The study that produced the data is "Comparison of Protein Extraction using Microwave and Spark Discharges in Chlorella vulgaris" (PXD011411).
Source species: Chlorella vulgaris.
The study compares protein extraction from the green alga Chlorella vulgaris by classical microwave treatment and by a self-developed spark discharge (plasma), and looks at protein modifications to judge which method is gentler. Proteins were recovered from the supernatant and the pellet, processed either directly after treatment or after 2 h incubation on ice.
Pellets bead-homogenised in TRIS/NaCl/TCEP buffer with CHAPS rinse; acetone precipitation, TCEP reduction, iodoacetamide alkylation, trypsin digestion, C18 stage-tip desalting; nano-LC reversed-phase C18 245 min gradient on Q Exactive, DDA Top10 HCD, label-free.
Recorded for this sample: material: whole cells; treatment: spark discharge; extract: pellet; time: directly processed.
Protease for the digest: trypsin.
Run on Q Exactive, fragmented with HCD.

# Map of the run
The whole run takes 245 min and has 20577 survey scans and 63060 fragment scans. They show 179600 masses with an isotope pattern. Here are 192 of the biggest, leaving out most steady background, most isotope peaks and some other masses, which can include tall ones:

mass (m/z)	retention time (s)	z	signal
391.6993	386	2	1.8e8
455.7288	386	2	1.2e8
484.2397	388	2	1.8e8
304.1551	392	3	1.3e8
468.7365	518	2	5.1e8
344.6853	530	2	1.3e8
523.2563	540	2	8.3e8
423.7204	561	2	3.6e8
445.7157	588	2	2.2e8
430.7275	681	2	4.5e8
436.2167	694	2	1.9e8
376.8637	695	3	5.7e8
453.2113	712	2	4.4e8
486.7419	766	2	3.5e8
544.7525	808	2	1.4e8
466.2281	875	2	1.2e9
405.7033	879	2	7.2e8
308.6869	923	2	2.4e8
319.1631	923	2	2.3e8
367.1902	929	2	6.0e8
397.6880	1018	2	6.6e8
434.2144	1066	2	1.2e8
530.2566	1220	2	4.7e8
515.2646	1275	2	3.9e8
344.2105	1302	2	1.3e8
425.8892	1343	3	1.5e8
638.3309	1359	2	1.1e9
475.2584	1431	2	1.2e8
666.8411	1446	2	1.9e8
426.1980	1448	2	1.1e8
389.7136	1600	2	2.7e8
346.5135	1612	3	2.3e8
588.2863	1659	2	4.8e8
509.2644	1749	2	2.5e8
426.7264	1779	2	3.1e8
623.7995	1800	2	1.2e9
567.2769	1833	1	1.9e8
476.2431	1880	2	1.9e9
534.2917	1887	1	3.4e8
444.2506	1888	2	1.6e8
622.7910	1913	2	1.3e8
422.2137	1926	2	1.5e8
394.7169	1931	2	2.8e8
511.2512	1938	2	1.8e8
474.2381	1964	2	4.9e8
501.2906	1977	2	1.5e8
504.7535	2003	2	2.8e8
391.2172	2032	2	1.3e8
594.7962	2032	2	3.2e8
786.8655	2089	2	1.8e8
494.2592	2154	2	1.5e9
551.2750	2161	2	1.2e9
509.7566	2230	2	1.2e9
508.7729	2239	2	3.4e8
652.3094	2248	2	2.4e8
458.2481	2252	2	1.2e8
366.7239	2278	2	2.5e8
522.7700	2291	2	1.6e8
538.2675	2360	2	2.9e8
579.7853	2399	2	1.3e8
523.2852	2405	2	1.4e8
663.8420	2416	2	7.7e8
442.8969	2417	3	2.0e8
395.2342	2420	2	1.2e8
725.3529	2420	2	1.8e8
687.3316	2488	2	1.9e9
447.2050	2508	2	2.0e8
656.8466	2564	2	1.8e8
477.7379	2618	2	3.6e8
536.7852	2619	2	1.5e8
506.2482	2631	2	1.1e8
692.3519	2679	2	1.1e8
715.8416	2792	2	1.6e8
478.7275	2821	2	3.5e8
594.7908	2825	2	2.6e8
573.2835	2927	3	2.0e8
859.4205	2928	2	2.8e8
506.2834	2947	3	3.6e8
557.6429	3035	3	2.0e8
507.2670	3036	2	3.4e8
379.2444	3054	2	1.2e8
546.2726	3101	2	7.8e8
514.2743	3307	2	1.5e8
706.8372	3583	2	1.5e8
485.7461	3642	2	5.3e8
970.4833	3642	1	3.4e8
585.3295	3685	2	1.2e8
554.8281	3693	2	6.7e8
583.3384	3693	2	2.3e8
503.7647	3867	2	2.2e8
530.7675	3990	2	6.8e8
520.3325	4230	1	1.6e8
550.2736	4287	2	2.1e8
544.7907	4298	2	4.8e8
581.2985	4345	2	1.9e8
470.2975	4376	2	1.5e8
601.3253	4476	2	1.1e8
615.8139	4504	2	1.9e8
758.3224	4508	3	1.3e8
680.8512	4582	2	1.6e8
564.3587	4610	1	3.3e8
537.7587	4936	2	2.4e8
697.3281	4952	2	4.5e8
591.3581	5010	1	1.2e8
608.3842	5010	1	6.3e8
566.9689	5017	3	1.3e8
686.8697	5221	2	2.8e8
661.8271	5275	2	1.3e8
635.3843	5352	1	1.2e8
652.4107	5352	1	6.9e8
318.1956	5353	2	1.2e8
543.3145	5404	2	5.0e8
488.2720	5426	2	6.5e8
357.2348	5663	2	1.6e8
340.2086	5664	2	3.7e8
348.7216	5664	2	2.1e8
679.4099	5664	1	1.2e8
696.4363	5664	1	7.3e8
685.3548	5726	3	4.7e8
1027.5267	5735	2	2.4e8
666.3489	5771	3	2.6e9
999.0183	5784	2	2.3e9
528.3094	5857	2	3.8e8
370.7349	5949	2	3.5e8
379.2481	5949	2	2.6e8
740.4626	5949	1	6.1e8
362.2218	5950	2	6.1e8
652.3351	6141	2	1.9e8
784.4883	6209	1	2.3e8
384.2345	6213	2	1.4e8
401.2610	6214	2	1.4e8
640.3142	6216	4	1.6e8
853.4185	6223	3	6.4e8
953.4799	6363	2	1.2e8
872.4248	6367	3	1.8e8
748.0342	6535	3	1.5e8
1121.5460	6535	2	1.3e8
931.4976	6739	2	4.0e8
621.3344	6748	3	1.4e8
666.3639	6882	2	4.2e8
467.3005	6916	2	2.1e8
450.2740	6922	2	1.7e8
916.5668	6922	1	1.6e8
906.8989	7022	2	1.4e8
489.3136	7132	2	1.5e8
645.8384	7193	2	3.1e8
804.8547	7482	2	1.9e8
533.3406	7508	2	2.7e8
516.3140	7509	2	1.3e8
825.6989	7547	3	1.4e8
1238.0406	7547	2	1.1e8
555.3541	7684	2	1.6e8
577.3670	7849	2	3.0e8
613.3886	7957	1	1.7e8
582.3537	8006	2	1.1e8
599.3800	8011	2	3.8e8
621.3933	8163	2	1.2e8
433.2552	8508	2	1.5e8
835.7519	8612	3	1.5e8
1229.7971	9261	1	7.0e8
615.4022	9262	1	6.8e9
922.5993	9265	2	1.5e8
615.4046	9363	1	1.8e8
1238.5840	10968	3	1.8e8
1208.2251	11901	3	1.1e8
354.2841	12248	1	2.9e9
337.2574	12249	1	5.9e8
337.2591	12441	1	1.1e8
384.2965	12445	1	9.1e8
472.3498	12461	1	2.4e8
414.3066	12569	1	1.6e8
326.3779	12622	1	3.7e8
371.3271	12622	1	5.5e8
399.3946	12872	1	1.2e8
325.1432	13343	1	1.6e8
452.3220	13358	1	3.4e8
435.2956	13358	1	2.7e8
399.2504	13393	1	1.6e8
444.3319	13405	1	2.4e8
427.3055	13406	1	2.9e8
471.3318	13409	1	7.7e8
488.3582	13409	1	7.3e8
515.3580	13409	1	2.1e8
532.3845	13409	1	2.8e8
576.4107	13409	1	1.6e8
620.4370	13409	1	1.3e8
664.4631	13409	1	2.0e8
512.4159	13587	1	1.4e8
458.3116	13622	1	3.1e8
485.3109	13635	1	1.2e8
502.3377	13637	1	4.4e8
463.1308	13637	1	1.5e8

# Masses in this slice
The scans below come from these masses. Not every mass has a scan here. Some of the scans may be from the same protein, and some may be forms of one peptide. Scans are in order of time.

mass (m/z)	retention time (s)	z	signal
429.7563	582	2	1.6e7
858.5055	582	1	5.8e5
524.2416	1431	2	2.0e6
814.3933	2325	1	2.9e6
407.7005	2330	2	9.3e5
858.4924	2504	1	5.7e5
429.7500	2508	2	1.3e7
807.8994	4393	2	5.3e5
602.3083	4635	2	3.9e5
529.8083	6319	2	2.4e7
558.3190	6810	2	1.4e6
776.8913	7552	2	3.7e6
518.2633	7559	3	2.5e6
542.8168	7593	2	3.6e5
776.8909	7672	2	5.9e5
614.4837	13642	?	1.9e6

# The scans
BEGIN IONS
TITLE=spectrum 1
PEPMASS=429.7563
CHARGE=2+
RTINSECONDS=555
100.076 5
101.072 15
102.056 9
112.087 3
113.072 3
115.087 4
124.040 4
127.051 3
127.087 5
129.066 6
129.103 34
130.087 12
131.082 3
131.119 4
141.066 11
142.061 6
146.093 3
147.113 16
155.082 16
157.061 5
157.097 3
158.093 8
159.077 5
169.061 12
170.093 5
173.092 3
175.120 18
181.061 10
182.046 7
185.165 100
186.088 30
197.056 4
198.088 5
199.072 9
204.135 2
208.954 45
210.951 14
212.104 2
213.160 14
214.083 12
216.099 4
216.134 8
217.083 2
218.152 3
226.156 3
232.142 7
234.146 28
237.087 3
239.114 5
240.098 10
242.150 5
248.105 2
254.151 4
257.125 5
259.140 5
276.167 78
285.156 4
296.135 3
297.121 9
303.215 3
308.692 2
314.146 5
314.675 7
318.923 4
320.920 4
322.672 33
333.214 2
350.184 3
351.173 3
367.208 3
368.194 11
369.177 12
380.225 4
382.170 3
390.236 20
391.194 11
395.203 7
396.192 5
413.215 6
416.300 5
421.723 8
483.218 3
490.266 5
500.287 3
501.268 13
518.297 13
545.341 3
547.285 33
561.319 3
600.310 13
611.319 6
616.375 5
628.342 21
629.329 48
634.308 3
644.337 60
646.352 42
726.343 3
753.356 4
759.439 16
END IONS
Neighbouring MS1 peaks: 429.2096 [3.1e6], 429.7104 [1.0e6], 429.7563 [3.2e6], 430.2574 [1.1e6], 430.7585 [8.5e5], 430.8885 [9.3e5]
What it could be:
  VIQQGVSK (99%)
Annotated peaks:
101.072	immonium Q
129.103	y1-H2O+
130.087	y1-NH3+
147.113	y1+
185.165	a2+
213.160	b2+
216.134	y2-H2O+
234.146	y2+
285.156	int. QGV
314.146	int. QQG
314.675	y6-H2O++
333.214	y3+
380.225	y7++
390.236	y4+
413.215	int. QQGV
500.287	y5-H2O+
501.268	y5-NH3+
518.297	y5+
628.342	y6-H2O+
629.329	y6-NH3+
646.352	y6+
759.439	y7+

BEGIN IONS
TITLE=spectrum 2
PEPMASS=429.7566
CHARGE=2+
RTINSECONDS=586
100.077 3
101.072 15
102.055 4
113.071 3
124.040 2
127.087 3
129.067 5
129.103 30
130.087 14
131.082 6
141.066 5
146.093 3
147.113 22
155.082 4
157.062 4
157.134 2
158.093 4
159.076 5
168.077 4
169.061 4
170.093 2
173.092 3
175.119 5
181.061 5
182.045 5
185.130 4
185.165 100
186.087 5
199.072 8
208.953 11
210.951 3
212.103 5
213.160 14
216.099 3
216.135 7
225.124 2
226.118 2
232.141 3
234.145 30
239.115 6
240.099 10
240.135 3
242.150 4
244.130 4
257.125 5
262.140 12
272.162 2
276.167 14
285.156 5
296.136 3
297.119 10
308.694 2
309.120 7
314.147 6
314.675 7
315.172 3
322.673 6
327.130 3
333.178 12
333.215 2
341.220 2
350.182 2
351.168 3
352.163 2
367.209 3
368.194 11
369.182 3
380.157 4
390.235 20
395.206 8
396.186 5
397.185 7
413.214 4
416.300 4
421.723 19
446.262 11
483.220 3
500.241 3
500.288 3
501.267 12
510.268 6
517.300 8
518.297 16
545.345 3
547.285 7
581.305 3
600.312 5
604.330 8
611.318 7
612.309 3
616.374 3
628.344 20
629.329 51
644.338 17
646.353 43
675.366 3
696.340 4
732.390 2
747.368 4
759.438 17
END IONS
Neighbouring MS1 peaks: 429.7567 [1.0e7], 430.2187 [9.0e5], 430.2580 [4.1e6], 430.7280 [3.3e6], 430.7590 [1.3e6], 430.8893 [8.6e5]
Same precursor as scan 1. The peaks in common include that scan's b2+, y1+, y2+, y3+, y4+, y5+, y6+ and y7+.
What it could be:
  VIQQGVSK (99%)
Annotated peaks:
101.072	immonium Q
129.103	y1-H2O+
130.087	y1-NH3+
147.113	y1+
185.165	a2+
213.160	b2+
216.135	y2-H2O+
226.118	int. GVS-H2O
234.145	y2+
242.150	int. IQ
244.130	int. GVS
285.156	int. QGV
314.147	int. QQG
314.675	y6-H2O++
333.215	y3+
341.220	b3+
390.235	y4+
413.214	int. QQGV
500.288	y5-H2O+
501.267	y5-NH3+
518.297	y5+
628.344	y6-H2O+
629.329	y6-NH3+
646.353	y6+
759.438	y7+
Another precursor seems to contribute: QGASALADK (2+, m/z 430.73): b2+ 186.087, b3+ 257.125, y2+ 262.140, y3+ 333.178, y4+ 446.262, y5+ 517.300, y6+ 604.330, y7+ 675.366, y8+ 732.390

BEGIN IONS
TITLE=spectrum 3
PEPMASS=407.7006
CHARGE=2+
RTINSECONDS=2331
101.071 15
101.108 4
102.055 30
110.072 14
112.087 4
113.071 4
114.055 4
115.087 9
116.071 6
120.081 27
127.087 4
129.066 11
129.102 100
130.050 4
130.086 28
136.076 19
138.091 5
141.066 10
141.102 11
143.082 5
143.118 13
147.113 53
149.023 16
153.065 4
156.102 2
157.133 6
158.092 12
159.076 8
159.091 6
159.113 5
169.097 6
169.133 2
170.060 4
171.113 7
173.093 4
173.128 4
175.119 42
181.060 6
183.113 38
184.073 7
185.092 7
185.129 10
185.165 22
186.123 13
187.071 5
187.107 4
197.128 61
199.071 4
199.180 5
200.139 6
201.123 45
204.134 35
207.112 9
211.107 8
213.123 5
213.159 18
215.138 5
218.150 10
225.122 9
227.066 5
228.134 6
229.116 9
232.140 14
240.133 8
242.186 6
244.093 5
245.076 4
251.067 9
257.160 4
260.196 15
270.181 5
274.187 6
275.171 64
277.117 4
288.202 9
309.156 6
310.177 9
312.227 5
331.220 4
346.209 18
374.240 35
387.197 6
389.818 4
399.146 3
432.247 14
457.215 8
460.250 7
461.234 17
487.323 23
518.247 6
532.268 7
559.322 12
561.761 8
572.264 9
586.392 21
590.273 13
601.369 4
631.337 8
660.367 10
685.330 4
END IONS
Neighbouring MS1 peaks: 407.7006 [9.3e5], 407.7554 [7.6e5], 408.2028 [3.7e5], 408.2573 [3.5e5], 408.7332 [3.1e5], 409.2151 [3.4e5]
What it could be:
  [Gln->pyro-Glu]-QLEDAGAK (99%)
Annotated peaks:
101.071	immonium Q
101.108	immonium K
102.055	immonium E
129.102	y1-H2O+
130.086	y1-NH3+
147.113	y1+
197.128	a2+
200.139	y2-H2O+
201.123	y2-NH3+
207.112	b2-H2O+
218.150	y2+
225.122	b2+
244.093	int. DAG
257.160	y3-H2O+
275.171	y3+
346.209	y4+
461.234	y5+
572.264	y6-H2O+
590.273	y6+

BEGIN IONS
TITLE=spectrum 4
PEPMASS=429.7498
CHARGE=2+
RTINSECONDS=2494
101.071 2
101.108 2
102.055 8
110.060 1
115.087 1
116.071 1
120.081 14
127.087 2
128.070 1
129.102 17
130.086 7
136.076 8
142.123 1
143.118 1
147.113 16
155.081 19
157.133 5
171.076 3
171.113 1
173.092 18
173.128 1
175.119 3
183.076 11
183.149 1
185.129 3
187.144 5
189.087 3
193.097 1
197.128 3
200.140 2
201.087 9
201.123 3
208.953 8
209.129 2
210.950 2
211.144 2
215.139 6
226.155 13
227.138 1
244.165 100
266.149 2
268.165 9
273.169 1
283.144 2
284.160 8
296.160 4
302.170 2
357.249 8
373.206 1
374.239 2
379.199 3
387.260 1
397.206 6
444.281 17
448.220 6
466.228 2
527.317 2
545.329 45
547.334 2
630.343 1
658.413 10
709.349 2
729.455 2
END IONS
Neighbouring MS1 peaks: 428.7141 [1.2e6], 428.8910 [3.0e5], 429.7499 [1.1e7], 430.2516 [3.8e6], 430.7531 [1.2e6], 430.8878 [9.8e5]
What it could be:
  EAITSLPK (99%)
Annotated peaks:
101.108	immonium K
102.055	a1+
129.102	y1-H2O+
130.086	y1-NH3+
147.113	y1+
157.133	int. AI-CO
171.076	int. TS-H2O
173.092	a2+
173.128	int. SL-CO
183.076	b2-H2O+
183.149	int. LP-CO
185.129	int. AI
187.144	int. IT-CO
189.087	int. TS
197.128	int. IT-H2O
201.087	b2+
201.123	int. SL
211.144	int. LP
215.139	int. IT
226.155	y2-H2O+
227.138	y2-NH3+
244.165	y2+
273.169	y5++
284.160	int. ITS-H2O
296.160	b3-H2O+
302.170	int. ITS
357.249	y3+
373.206	int. AITS
397.206	b4-H2O+
444.281	y4+
527.317	y5-H2O+
545.329	y5+
658.413	y6+
729.455	y7+

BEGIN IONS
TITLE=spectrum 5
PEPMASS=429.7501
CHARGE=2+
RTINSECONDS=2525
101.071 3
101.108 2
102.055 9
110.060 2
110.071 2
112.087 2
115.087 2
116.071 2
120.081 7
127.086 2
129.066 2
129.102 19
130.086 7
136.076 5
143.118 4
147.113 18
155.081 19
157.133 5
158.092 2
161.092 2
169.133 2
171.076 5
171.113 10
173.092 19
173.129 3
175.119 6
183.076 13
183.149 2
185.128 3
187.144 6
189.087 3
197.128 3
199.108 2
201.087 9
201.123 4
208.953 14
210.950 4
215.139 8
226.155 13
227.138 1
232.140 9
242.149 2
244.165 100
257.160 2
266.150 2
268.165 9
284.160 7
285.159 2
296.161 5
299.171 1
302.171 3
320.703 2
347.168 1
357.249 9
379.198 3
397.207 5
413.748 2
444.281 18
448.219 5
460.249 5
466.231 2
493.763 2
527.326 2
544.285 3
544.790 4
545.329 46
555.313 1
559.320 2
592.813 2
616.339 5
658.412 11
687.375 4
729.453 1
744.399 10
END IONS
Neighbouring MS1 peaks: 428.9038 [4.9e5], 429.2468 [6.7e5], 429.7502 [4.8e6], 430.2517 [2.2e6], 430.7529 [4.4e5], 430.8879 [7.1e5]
The same precursor as scan 4. The peaks in common include scan 4's b2+, y1+, y2+, y3+, y4+, y5+, y6+ and y7+.
What it could be:
  EAITSLPK (99%)
Annotated peaks:
101.108	immonium K
102.055	a1+
129.102	y1-H2O+
130.086	y1-NH3+
147.113	y1+
157.133	int. AI-CO
161.092	int. TS-CO
171.076	int. TS-H2O
173.092	a2+
173.129	int. SL-CO
183.076	b2-H2O+
185.128	int. AI
187.144	int. IT-CO
189.087	int. TS
197.128	int. IT-H2O
201.087	b2+
201.123	int. SL
215.139	int. IT
226.155	y2-H2O+
227.138	y2-NH3+
244.165	y2+
284.160	int. ITS-H2O
296.161	b3-H2O+
302.171	int. ITS
320.703	y6-H2O++
357.249	y3+
397.207	b4-H2O+
444.281	y4+
545.329	y5+
658.412	y6+
729.453	y7+

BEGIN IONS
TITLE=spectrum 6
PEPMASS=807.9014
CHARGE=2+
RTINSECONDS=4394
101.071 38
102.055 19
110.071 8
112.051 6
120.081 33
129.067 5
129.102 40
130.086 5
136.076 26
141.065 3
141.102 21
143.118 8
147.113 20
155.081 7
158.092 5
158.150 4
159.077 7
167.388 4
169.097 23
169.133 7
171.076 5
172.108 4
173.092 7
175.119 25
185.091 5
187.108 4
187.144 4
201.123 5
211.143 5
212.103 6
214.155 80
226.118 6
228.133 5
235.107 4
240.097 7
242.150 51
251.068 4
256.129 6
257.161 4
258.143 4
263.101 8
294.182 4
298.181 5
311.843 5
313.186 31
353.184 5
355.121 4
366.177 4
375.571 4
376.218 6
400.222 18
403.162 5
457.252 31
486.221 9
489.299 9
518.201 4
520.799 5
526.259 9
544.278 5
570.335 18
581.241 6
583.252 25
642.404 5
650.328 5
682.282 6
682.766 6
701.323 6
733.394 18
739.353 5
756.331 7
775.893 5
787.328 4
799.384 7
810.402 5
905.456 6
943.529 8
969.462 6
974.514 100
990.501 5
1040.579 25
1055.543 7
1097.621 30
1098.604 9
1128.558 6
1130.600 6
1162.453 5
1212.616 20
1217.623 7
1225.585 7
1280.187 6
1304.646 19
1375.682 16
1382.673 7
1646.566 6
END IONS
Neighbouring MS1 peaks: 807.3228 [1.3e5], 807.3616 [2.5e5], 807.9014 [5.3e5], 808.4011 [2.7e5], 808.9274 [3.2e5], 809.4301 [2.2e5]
What it could be:
  APSM[Oxidation]DGPPIYLGPQR (99%)
Annotated peaks:
101.071	immonium Q
136.076	immonium Y
141.102	a2+
158.092	y1-NH3+
169.097	b2+
175.119	y1+
228.133	a3+
256.129	b3+
400.222	y3+
403.162	b4+
457.252	y4+
518.201	b5+
520.799	y9++
570.335	y5+
733.394	y6+
799.384	p-NH3++
943.529	y8+
1040.579	y9+
1097.621	y10+
1212.616	y11+

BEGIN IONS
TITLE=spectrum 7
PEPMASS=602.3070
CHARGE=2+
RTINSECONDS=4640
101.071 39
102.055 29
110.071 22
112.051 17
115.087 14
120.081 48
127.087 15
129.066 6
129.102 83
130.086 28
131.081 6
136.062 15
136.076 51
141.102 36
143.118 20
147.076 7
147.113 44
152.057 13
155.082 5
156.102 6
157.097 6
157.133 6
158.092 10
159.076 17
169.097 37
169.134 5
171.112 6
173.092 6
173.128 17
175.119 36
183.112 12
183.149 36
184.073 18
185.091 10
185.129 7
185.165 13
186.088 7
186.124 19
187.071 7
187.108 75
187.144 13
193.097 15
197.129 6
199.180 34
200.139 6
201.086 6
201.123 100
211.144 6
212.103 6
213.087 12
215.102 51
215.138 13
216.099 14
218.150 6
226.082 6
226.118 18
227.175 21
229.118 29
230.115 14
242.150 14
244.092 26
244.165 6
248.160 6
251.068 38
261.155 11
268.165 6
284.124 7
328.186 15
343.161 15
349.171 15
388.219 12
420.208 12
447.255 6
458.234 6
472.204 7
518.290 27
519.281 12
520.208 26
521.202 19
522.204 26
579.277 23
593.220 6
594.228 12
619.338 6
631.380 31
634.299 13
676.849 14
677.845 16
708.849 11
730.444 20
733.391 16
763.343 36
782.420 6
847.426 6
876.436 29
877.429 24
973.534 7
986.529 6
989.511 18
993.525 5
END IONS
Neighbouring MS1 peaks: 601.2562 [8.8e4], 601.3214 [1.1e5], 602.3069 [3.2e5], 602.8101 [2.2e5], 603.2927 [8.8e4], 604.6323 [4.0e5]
What it could be:
  DVIIEDVASDK (99%)
Annotated peaks:
102.055	immonium E
129.102	y1-H2O+
130.086	y1-NH3+
147.113	y1+
187.108	a2+
215.102	b2+
328.186	b3+
349.171	y3+
420.208	y4+
519.281	y5+
634.299	y6+
763.343	y7+
876.436	y8+
989.511	y9+

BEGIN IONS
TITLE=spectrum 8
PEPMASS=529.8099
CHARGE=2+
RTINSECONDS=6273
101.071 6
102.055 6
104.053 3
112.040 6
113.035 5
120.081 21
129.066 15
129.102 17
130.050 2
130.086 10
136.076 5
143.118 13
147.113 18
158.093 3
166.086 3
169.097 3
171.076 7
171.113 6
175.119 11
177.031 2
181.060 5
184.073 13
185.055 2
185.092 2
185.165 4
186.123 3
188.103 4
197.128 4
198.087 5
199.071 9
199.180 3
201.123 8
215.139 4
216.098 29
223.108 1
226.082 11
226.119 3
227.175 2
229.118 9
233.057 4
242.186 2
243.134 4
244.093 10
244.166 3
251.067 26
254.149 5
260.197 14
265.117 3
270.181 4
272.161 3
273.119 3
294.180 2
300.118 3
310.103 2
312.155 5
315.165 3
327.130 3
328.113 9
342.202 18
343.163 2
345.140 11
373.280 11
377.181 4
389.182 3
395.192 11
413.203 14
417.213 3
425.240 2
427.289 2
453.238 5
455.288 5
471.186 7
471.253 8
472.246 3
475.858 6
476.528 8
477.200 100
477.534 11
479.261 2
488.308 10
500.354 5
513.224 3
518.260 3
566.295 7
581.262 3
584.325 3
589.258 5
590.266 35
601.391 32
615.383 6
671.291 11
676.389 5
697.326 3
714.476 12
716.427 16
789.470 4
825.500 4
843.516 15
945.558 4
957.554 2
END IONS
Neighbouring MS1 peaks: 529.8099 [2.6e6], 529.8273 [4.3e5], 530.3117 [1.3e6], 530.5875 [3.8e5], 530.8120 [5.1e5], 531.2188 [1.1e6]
What it could be:
  TNEILDILK (99%)
Annotated peaks:
102.055	immonium E
129.102	y1-H2O+
130.086	y1-NH3+
147.113	y1+
188.103	a2+
198.087	b2-H2O+
199.071	b2-NH3+
216.098	b2+
242.186	y2-H2O+
260.197	y2+
327.130	b3-H2O+
328.113	b3-NH3+
342.202	int. ILD
345.140	b3+
373.280	y3+
455.288	int. ILDI
488.308	y4+
601.391	y5+
714.476	y6+
825.500	y7-H2O+
843.516	y7+
957.554	y8+

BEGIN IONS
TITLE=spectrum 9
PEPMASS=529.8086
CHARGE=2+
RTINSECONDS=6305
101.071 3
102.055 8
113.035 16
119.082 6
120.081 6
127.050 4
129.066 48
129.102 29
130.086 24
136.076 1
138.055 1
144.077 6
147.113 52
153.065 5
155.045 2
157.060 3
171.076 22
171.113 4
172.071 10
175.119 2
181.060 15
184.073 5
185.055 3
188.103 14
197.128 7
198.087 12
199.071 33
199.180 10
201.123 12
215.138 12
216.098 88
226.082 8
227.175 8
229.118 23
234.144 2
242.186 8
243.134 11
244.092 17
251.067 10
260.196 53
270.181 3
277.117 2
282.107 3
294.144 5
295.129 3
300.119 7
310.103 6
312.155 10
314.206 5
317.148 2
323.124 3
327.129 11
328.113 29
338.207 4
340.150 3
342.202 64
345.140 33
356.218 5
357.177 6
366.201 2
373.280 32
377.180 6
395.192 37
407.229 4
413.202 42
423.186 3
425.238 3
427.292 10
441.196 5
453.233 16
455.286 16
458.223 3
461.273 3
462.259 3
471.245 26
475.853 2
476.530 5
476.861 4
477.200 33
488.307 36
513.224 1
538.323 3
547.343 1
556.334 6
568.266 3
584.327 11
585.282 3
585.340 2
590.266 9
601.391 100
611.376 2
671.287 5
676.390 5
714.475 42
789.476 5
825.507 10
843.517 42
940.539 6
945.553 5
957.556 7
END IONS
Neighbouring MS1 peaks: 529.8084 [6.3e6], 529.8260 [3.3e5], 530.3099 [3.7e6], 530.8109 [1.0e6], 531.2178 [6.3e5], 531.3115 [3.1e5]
The same precursor as scan 8. Shared peaks include scan 8's y1+, y2+, y3+, y4+, y5+, y6+, y7+ and y8+.
What it could be:
  TNEILDILK (99%)
Annotated peaks:
102.055	immonium E
129.102	y1-H2O+
130.086	y1-NH3+
147.113	y1+
188.103	a2+
198.087	b2-H2O+
199.071	b2-NH3+
199.180	int. IL-CO
201.123	int. LD-CO
215.138	int. EI-CO
216.098	b2+
226.082	int. NE-H2O
227.175	int. IL
229.118	int. LD
242.186	y2-H2O+
243.134	int. EI
244.092	int. NE
260.196	y2+
317.148	a3+
327.129	b3-H2O+
328.113	b3-NH3+
338.207	int. EIL-H2O
342.202	int. ILD
345.140	b3+
356.218	int. EIL
357.177	int. NEI
373.280	y3+
441.196	b4-NH3+
455.286	int. ILDI
458.223	b4+
471.245	int. EILD
488.307	y4+
601.391	y5+
714.475	y6+
825.507	y7-H2O+
843.517	y7+
940.539	y8-NH3+
957.556	y8+

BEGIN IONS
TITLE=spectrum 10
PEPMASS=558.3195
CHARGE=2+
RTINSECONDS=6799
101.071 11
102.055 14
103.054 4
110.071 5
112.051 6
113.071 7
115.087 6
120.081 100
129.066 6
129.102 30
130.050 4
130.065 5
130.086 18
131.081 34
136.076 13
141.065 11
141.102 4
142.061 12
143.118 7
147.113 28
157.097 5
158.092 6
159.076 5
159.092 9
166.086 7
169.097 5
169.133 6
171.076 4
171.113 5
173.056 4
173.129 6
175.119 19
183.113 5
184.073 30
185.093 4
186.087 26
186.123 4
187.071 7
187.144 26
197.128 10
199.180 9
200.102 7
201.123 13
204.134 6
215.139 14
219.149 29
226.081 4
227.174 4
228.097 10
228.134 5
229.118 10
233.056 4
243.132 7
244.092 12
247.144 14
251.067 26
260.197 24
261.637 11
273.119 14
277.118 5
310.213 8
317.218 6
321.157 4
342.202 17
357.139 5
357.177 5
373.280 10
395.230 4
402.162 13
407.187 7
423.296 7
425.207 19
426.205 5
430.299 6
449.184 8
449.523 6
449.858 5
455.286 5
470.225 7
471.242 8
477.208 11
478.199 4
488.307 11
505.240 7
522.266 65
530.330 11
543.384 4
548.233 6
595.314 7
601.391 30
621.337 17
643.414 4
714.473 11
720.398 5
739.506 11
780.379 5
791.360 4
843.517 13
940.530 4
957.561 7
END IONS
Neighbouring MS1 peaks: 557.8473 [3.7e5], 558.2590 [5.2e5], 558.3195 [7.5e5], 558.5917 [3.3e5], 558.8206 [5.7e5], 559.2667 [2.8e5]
Against scan 8, the neutral mass is about 57.02 Da heavier. Shared peaks include scan 8's y1+, y2+, y3+, y4+, y5+, y6+, y7+ and y8+. Shifted by that mass: that scan's b2+ to 273.119, b3+ to 402.162.
What it could be:
  [Carbamidomethyl]-TNEILDILK (85%)
  something else (15%)
Annotated peaks:
102.055	immonium E
129.102	y1-H2O+
130.086	y1-NH3+
131.081	a1+
147.113	y1+
159.076	b1+
260.197	y2+
273.119	b2+
373.280	y3+
402.162	b3+
488.307	y4+
601.391	y5+
714.473	y6+
843.517	y7+
940.530	y8-NH3+
957.561	y8+

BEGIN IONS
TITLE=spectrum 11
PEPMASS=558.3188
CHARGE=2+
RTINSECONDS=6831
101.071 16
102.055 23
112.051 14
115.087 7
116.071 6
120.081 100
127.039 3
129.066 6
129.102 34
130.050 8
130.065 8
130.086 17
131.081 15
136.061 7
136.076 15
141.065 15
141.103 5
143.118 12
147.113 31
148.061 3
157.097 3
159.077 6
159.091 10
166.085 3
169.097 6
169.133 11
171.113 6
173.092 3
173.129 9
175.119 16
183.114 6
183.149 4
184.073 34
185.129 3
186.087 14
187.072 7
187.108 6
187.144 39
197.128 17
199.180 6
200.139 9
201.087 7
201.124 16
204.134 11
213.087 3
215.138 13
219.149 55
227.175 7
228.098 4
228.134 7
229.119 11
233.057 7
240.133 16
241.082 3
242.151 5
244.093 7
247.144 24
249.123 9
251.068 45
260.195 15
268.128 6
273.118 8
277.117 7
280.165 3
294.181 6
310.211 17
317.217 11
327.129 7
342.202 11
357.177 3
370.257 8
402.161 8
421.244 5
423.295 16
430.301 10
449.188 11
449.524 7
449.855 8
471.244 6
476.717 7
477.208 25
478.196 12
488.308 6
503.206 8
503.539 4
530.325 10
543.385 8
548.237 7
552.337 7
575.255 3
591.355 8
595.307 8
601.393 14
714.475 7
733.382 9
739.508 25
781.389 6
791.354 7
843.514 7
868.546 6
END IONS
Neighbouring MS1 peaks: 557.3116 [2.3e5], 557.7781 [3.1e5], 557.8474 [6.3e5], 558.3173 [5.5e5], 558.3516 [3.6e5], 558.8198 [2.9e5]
What it could be:
  [Carbamidomethyl]-TNEILDILK (40%)
  something else (60%)
Annotated peaks:
102.055	immonium E
129.102	y1-H2O+
130.086	y1-NH3+
131.081	a1+
147.113	y1+
159.077	b1+
260.195	y2+
273.118	b2+
402.161	b3+
488.308	y4+
601.393	y5+
714.475	y6+
843.514	y7+

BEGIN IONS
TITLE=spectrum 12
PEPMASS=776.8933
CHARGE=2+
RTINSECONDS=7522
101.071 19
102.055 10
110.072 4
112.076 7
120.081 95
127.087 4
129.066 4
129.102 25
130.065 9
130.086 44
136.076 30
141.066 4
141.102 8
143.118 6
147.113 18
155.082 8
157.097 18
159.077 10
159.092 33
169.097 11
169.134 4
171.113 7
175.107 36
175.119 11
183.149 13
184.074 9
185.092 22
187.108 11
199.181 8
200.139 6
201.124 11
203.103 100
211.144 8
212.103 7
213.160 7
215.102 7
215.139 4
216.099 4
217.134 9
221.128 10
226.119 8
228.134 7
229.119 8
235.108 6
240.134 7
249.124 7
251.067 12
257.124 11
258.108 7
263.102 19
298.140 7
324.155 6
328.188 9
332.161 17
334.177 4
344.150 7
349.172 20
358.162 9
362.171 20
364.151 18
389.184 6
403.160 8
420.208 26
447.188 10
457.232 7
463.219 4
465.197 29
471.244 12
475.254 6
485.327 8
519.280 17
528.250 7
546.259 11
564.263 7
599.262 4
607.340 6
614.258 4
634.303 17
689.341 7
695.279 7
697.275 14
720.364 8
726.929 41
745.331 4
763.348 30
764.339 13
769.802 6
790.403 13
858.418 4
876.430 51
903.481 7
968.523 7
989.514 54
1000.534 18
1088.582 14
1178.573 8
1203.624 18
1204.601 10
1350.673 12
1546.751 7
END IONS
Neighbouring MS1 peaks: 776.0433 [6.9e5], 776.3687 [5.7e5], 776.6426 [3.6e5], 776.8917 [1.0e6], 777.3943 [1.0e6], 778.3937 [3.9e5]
Against scan 7, this peptide measures about 349.17 Da heavier. Shared peaks include that scan's y1+, y3+, y4+, y5+, y6+, y7+, y8+ and y9+. Moved by the same mass: that scan's b2+ to 564.263 (b5+ here).
What it could be:
  TTFDVIIEDVASDK (99%)
Annotated peaks:
102.055	immonium E
120.081	immonium F
129.102	y1-H2O+
130.086	y1-NH3+
141.066	int. AS-H2O
143.118	int. VA-CO
147.113	y1+
159.077	int. AS
171.113	int. VA
175.107	a2+
185.092	b2-H2O+
187.108	int. DV-CO
203.103	b2+
213.160	int. VI
215.102	int. DV
221.128	int. TF-CO
235.108	int. FD-CO
249.124	int. TF
263.102	int. FD
328.188	int. DVI
332.161	b3-H2O+
349.172	y3+
358.162	int. IED
362.171	int. FDV
364.151	int. TFD
420.208	y4+
447.188	b4-H2O+
457.232	int. IEDV
463.219	int. TFDV
465.197	b4+
471.244	int. IIED
475.254	int. FDVI
519.280	y5+
546.259	b5-H2O+
564.263	b5+
634.303	y6+
745.331	y7-H2O+
763.348	y7+
858.418	y8-H2O+
876.430	y8+
989.514	y9+
1088.582	y10+
1203.624	y11+
1204.601	b11+
1350.673	y12+

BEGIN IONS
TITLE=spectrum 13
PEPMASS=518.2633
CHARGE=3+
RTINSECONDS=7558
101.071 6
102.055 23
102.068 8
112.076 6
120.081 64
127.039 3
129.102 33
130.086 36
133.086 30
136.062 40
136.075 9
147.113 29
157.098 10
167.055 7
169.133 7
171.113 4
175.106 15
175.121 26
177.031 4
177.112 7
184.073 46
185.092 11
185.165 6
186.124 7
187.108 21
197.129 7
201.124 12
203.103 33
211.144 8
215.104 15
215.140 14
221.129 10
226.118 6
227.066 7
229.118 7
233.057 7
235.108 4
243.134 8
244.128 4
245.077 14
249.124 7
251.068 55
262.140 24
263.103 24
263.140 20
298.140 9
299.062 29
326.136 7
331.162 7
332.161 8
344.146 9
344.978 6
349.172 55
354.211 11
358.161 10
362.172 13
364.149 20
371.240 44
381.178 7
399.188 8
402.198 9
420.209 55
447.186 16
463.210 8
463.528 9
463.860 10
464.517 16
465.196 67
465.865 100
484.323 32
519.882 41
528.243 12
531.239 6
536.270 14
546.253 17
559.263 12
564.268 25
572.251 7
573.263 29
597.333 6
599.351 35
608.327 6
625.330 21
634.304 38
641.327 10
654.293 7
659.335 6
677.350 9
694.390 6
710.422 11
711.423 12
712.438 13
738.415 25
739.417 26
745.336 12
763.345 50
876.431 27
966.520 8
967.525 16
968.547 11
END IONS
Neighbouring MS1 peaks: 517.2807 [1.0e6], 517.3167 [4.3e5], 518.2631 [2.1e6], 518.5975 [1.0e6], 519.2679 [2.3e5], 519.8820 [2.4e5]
Same neutral mass as scan 12, in a different charge state. Recurring here: that scan's b4+, b5+, y1+, y3+, y4+, y6+, y7+ and y8+.
What it could be:
  TTFDVIIEDVASDK (99%)
Annotated peaks:
102.055	immonium E
120.081	immonium F
129.102	y1-H2O+
130.086	y1-NH3+
147.113	y1+
175.106	a2+
185.092	b2-H2O+
203.103	b2+
244.128	y2-H2O+
262.140	y2+
326.136	int. EDV-H2O
331.162	y3-H2O+
332.161	b3-H2O+
344.146	int. EDV
349.172	y3+
358.161	int. IED
362.172	int. FDV
364.149	int. TFD
402.198	y4-H2O+
420.209	y4+
447.186	b4-H2O+
465.196	b4+
536.270	a5+
546.253	b5-H2O+
564.268	b5+
634.304	y6+
659.335	b6-H2O+
677.350	b6+
745.336	y7-H2O+
763.345	y7+
876.431	y8+

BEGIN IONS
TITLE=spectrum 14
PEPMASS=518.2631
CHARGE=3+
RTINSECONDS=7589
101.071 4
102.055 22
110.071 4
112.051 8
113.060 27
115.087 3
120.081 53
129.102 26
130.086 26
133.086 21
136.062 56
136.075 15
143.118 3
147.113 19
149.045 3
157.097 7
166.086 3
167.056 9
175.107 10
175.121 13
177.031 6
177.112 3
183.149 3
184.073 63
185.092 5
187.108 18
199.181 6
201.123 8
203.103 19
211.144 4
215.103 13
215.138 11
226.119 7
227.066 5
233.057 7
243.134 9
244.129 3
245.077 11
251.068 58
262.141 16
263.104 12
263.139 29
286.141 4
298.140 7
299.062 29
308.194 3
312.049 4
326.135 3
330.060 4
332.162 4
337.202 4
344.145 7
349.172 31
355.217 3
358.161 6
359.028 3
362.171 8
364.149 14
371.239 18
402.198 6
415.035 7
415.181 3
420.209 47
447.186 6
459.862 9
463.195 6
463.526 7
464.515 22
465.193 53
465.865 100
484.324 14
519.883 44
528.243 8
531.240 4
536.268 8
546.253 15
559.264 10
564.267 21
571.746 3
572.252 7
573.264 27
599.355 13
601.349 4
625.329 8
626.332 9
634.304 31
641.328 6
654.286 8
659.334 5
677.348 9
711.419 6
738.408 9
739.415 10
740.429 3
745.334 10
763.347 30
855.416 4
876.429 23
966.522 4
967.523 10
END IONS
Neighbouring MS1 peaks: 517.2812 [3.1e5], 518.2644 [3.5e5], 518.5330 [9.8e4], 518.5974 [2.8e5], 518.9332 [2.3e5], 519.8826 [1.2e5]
Same precursor as scan 13. The peaks in common include scan 13's b6+, y1+, y2+, y3+, y4+, y6+, y7+ and y8+.
What it could be:
  TTFDVIIEDVASDK (99%)
Annotated peaks:
102.055	immonium E
120.081	immonium F
129.102	y1-H2O+
130.086	y1-NH3+
147.113	y1+
166.086	y3-H2O++
175.107	a2+
185.092	b2-H2O+
203.103	b2+
244.129	y2-H2O+
262.141	y2+
286.141	int. DVA
326.135	int. EDV-H2O
332.162	b3-H2O+
344.145	int. EDV
349.172	y3+
358.161	int. IED
362.171	int. FDV
364.149	int. TFD
402.198	y4-H2O+
415.181	int. EDVA
420.209	y4+
447.186	b4-H2O+
465.193	b4+
536.268	a5+
546.253	b5-H2O+
564.267	b5+
634.304	y6+
659.334	b6-H2O+
677.348	b6+
745.334	y7-H2O+
763.347	y7+
876.429	y8+

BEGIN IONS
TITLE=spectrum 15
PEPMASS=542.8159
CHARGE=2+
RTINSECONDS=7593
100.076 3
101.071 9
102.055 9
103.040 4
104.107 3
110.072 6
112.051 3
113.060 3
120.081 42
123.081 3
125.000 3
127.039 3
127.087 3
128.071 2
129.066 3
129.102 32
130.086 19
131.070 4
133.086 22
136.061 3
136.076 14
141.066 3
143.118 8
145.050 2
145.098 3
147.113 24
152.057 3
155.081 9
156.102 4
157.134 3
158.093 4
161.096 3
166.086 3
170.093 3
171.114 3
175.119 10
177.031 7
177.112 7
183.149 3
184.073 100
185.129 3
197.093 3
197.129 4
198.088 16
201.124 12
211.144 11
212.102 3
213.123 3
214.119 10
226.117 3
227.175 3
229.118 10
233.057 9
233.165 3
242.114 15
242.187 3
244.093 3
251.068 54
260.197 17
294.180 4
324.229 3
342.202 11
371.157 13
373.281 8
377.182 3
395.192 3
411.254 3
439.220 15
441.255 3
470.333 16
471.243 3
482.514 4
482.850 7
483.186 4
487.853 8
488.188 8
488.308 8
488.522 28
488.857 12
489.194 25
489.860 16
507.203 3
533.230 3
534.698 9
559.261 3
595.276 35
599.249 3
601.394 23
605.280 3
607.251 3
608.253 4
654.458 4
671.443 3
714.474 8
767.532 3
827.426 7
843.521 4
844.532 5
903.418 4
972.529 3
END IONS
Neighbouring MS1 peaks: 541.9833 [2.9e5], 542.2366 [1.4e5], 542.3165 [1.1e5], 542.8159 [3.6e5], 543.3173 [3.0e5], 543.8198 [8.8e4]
Relative to scan 8, this peptide measures about 26.01 Da heavier. The peaks in common include scan 8's y1+, y2+, y3+, y4+, y5+, y6+ and y7+. Moved by the same mass: scan 8's b2+ to 242.114, b3+ to 371.157.
What it could be:
  [Delta:H(2)C(2)]-TNEILDILK (90%)
Annotated peaks:
100.076	a1+
102.055	immonium E
128.071	b1+
129.102	y1-H2O+
130.086	y1-NH3+
147.113	y1+
214.119	a2+
242.114	b2+
242.187	y2-H2O+
260.197	y2+
371.157	b3+
373.281	y3+
488.308	y4+
601.394	y5+
714.474	y6+
843.521	y7+

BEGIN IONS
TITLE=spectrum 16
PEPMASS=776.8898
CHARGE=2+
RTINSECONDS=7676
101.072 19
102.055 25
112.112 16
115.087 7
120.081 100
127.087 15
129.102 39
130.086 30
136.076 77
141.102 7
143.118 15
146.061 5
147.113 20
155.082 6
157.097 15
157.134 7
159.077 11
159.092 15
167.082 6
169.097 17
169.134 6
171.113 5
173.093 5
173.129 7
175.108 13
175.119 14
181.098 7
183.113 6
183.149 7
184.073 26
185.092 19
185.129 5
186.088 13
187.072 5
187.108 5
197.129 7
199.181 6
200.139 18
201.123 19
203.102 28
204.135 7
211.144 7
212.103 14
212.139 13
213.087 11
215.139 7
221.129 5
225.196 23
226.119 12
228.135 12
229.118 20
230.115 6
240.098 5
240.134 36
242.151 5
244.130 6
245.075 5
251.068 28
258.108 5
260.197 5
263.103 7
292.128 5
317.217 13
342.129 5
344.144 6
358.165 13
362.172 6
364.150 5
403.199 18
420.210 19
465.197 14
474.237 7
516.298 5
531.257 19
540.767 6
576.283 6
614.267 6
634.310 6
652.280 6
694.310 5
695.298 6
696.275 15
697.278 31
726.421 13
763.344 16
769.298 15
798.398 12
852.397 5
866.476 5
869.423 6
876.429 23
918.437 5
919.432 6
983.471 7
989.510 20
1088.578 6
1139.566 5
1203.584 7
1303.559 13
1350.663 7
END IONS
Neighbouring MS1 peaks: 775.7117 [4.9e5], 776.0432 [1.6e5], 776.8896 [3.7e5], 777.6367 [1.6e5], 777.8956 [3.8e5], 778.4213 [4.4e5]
Same neutral mass as scan 14, in a different charge state. The peaks in common include that scan's b2+, b4+, y1+, y4+, y6+, y7+ and y8+.
What it could be:
  TTFDVIIEDVASDK (99%)
Annotated peaks:
102.055	immonium E
120.081	immonium F
129.102	y1-H2O+
130.086	y1-NH3+
147.113	y1+
175.108	a2+
185.092	b2-H2O+
203.102	b2+
244.130	y2-H2O+
344.144	int. EDV
362.172	int. FDV
364.150	int. TFD
420.210	y4+
465.197	b4+
634.310	y6+
763.344	y7+
876.429	y8+
989.510	y9+
1088.578	y10+
1350.663	y12+

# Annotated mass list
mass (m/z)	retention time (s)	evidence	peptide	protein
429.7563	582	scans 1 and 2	VIQQGVSK	rpl12
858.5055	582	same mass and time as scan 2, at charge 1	VIQQGVSK	rpl12
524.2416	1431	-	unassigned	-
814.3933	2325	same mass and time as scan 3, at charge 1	[Gln->pyro-Glu]-QLEDAGAK	rpl12
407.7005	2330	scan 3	[Gln->pyro-Glu]-QLEDAGAK	rpl12
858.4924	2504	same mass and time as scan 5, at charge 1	EAITSLPK	rpl12
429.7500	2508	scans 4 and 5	EAITSLPK	rpl12
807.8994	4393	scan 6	APSM[Oxidation]DGPPIYLGPQR	RNA helicase (A0A9D4YXJ5)
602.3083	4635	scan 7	DVIIEDVASDK	rpl12
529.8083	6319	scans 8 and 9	TNEILDILK	rpl12
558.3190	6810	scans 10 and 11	[Carbamidomethyl]-TNEILDILK	rpl12
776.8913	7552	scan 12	TTFDVIIEDVASDK	rpl12
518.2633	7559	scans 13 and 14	TTFDVIIEDVASDK	rpl12
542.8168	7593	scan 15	[Delta:H(2)C(2)]-TNEILDILK	rpl12
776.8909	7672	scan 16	TTFDVIIEDVASDK	rpl12
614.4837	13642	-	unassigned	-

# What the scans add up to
- Scans 1, 2, 3, 4, 5, 7, 8, 9, 10, 12, 13, 14, 15 and 16: 6 peptides of Large ribosomal subunit protein bL12c (rpl12, P56345). These scans cover residues 5-13, 62-75, 96-111 and 120-127 of its 131 residues. Scan 11 may belong here too.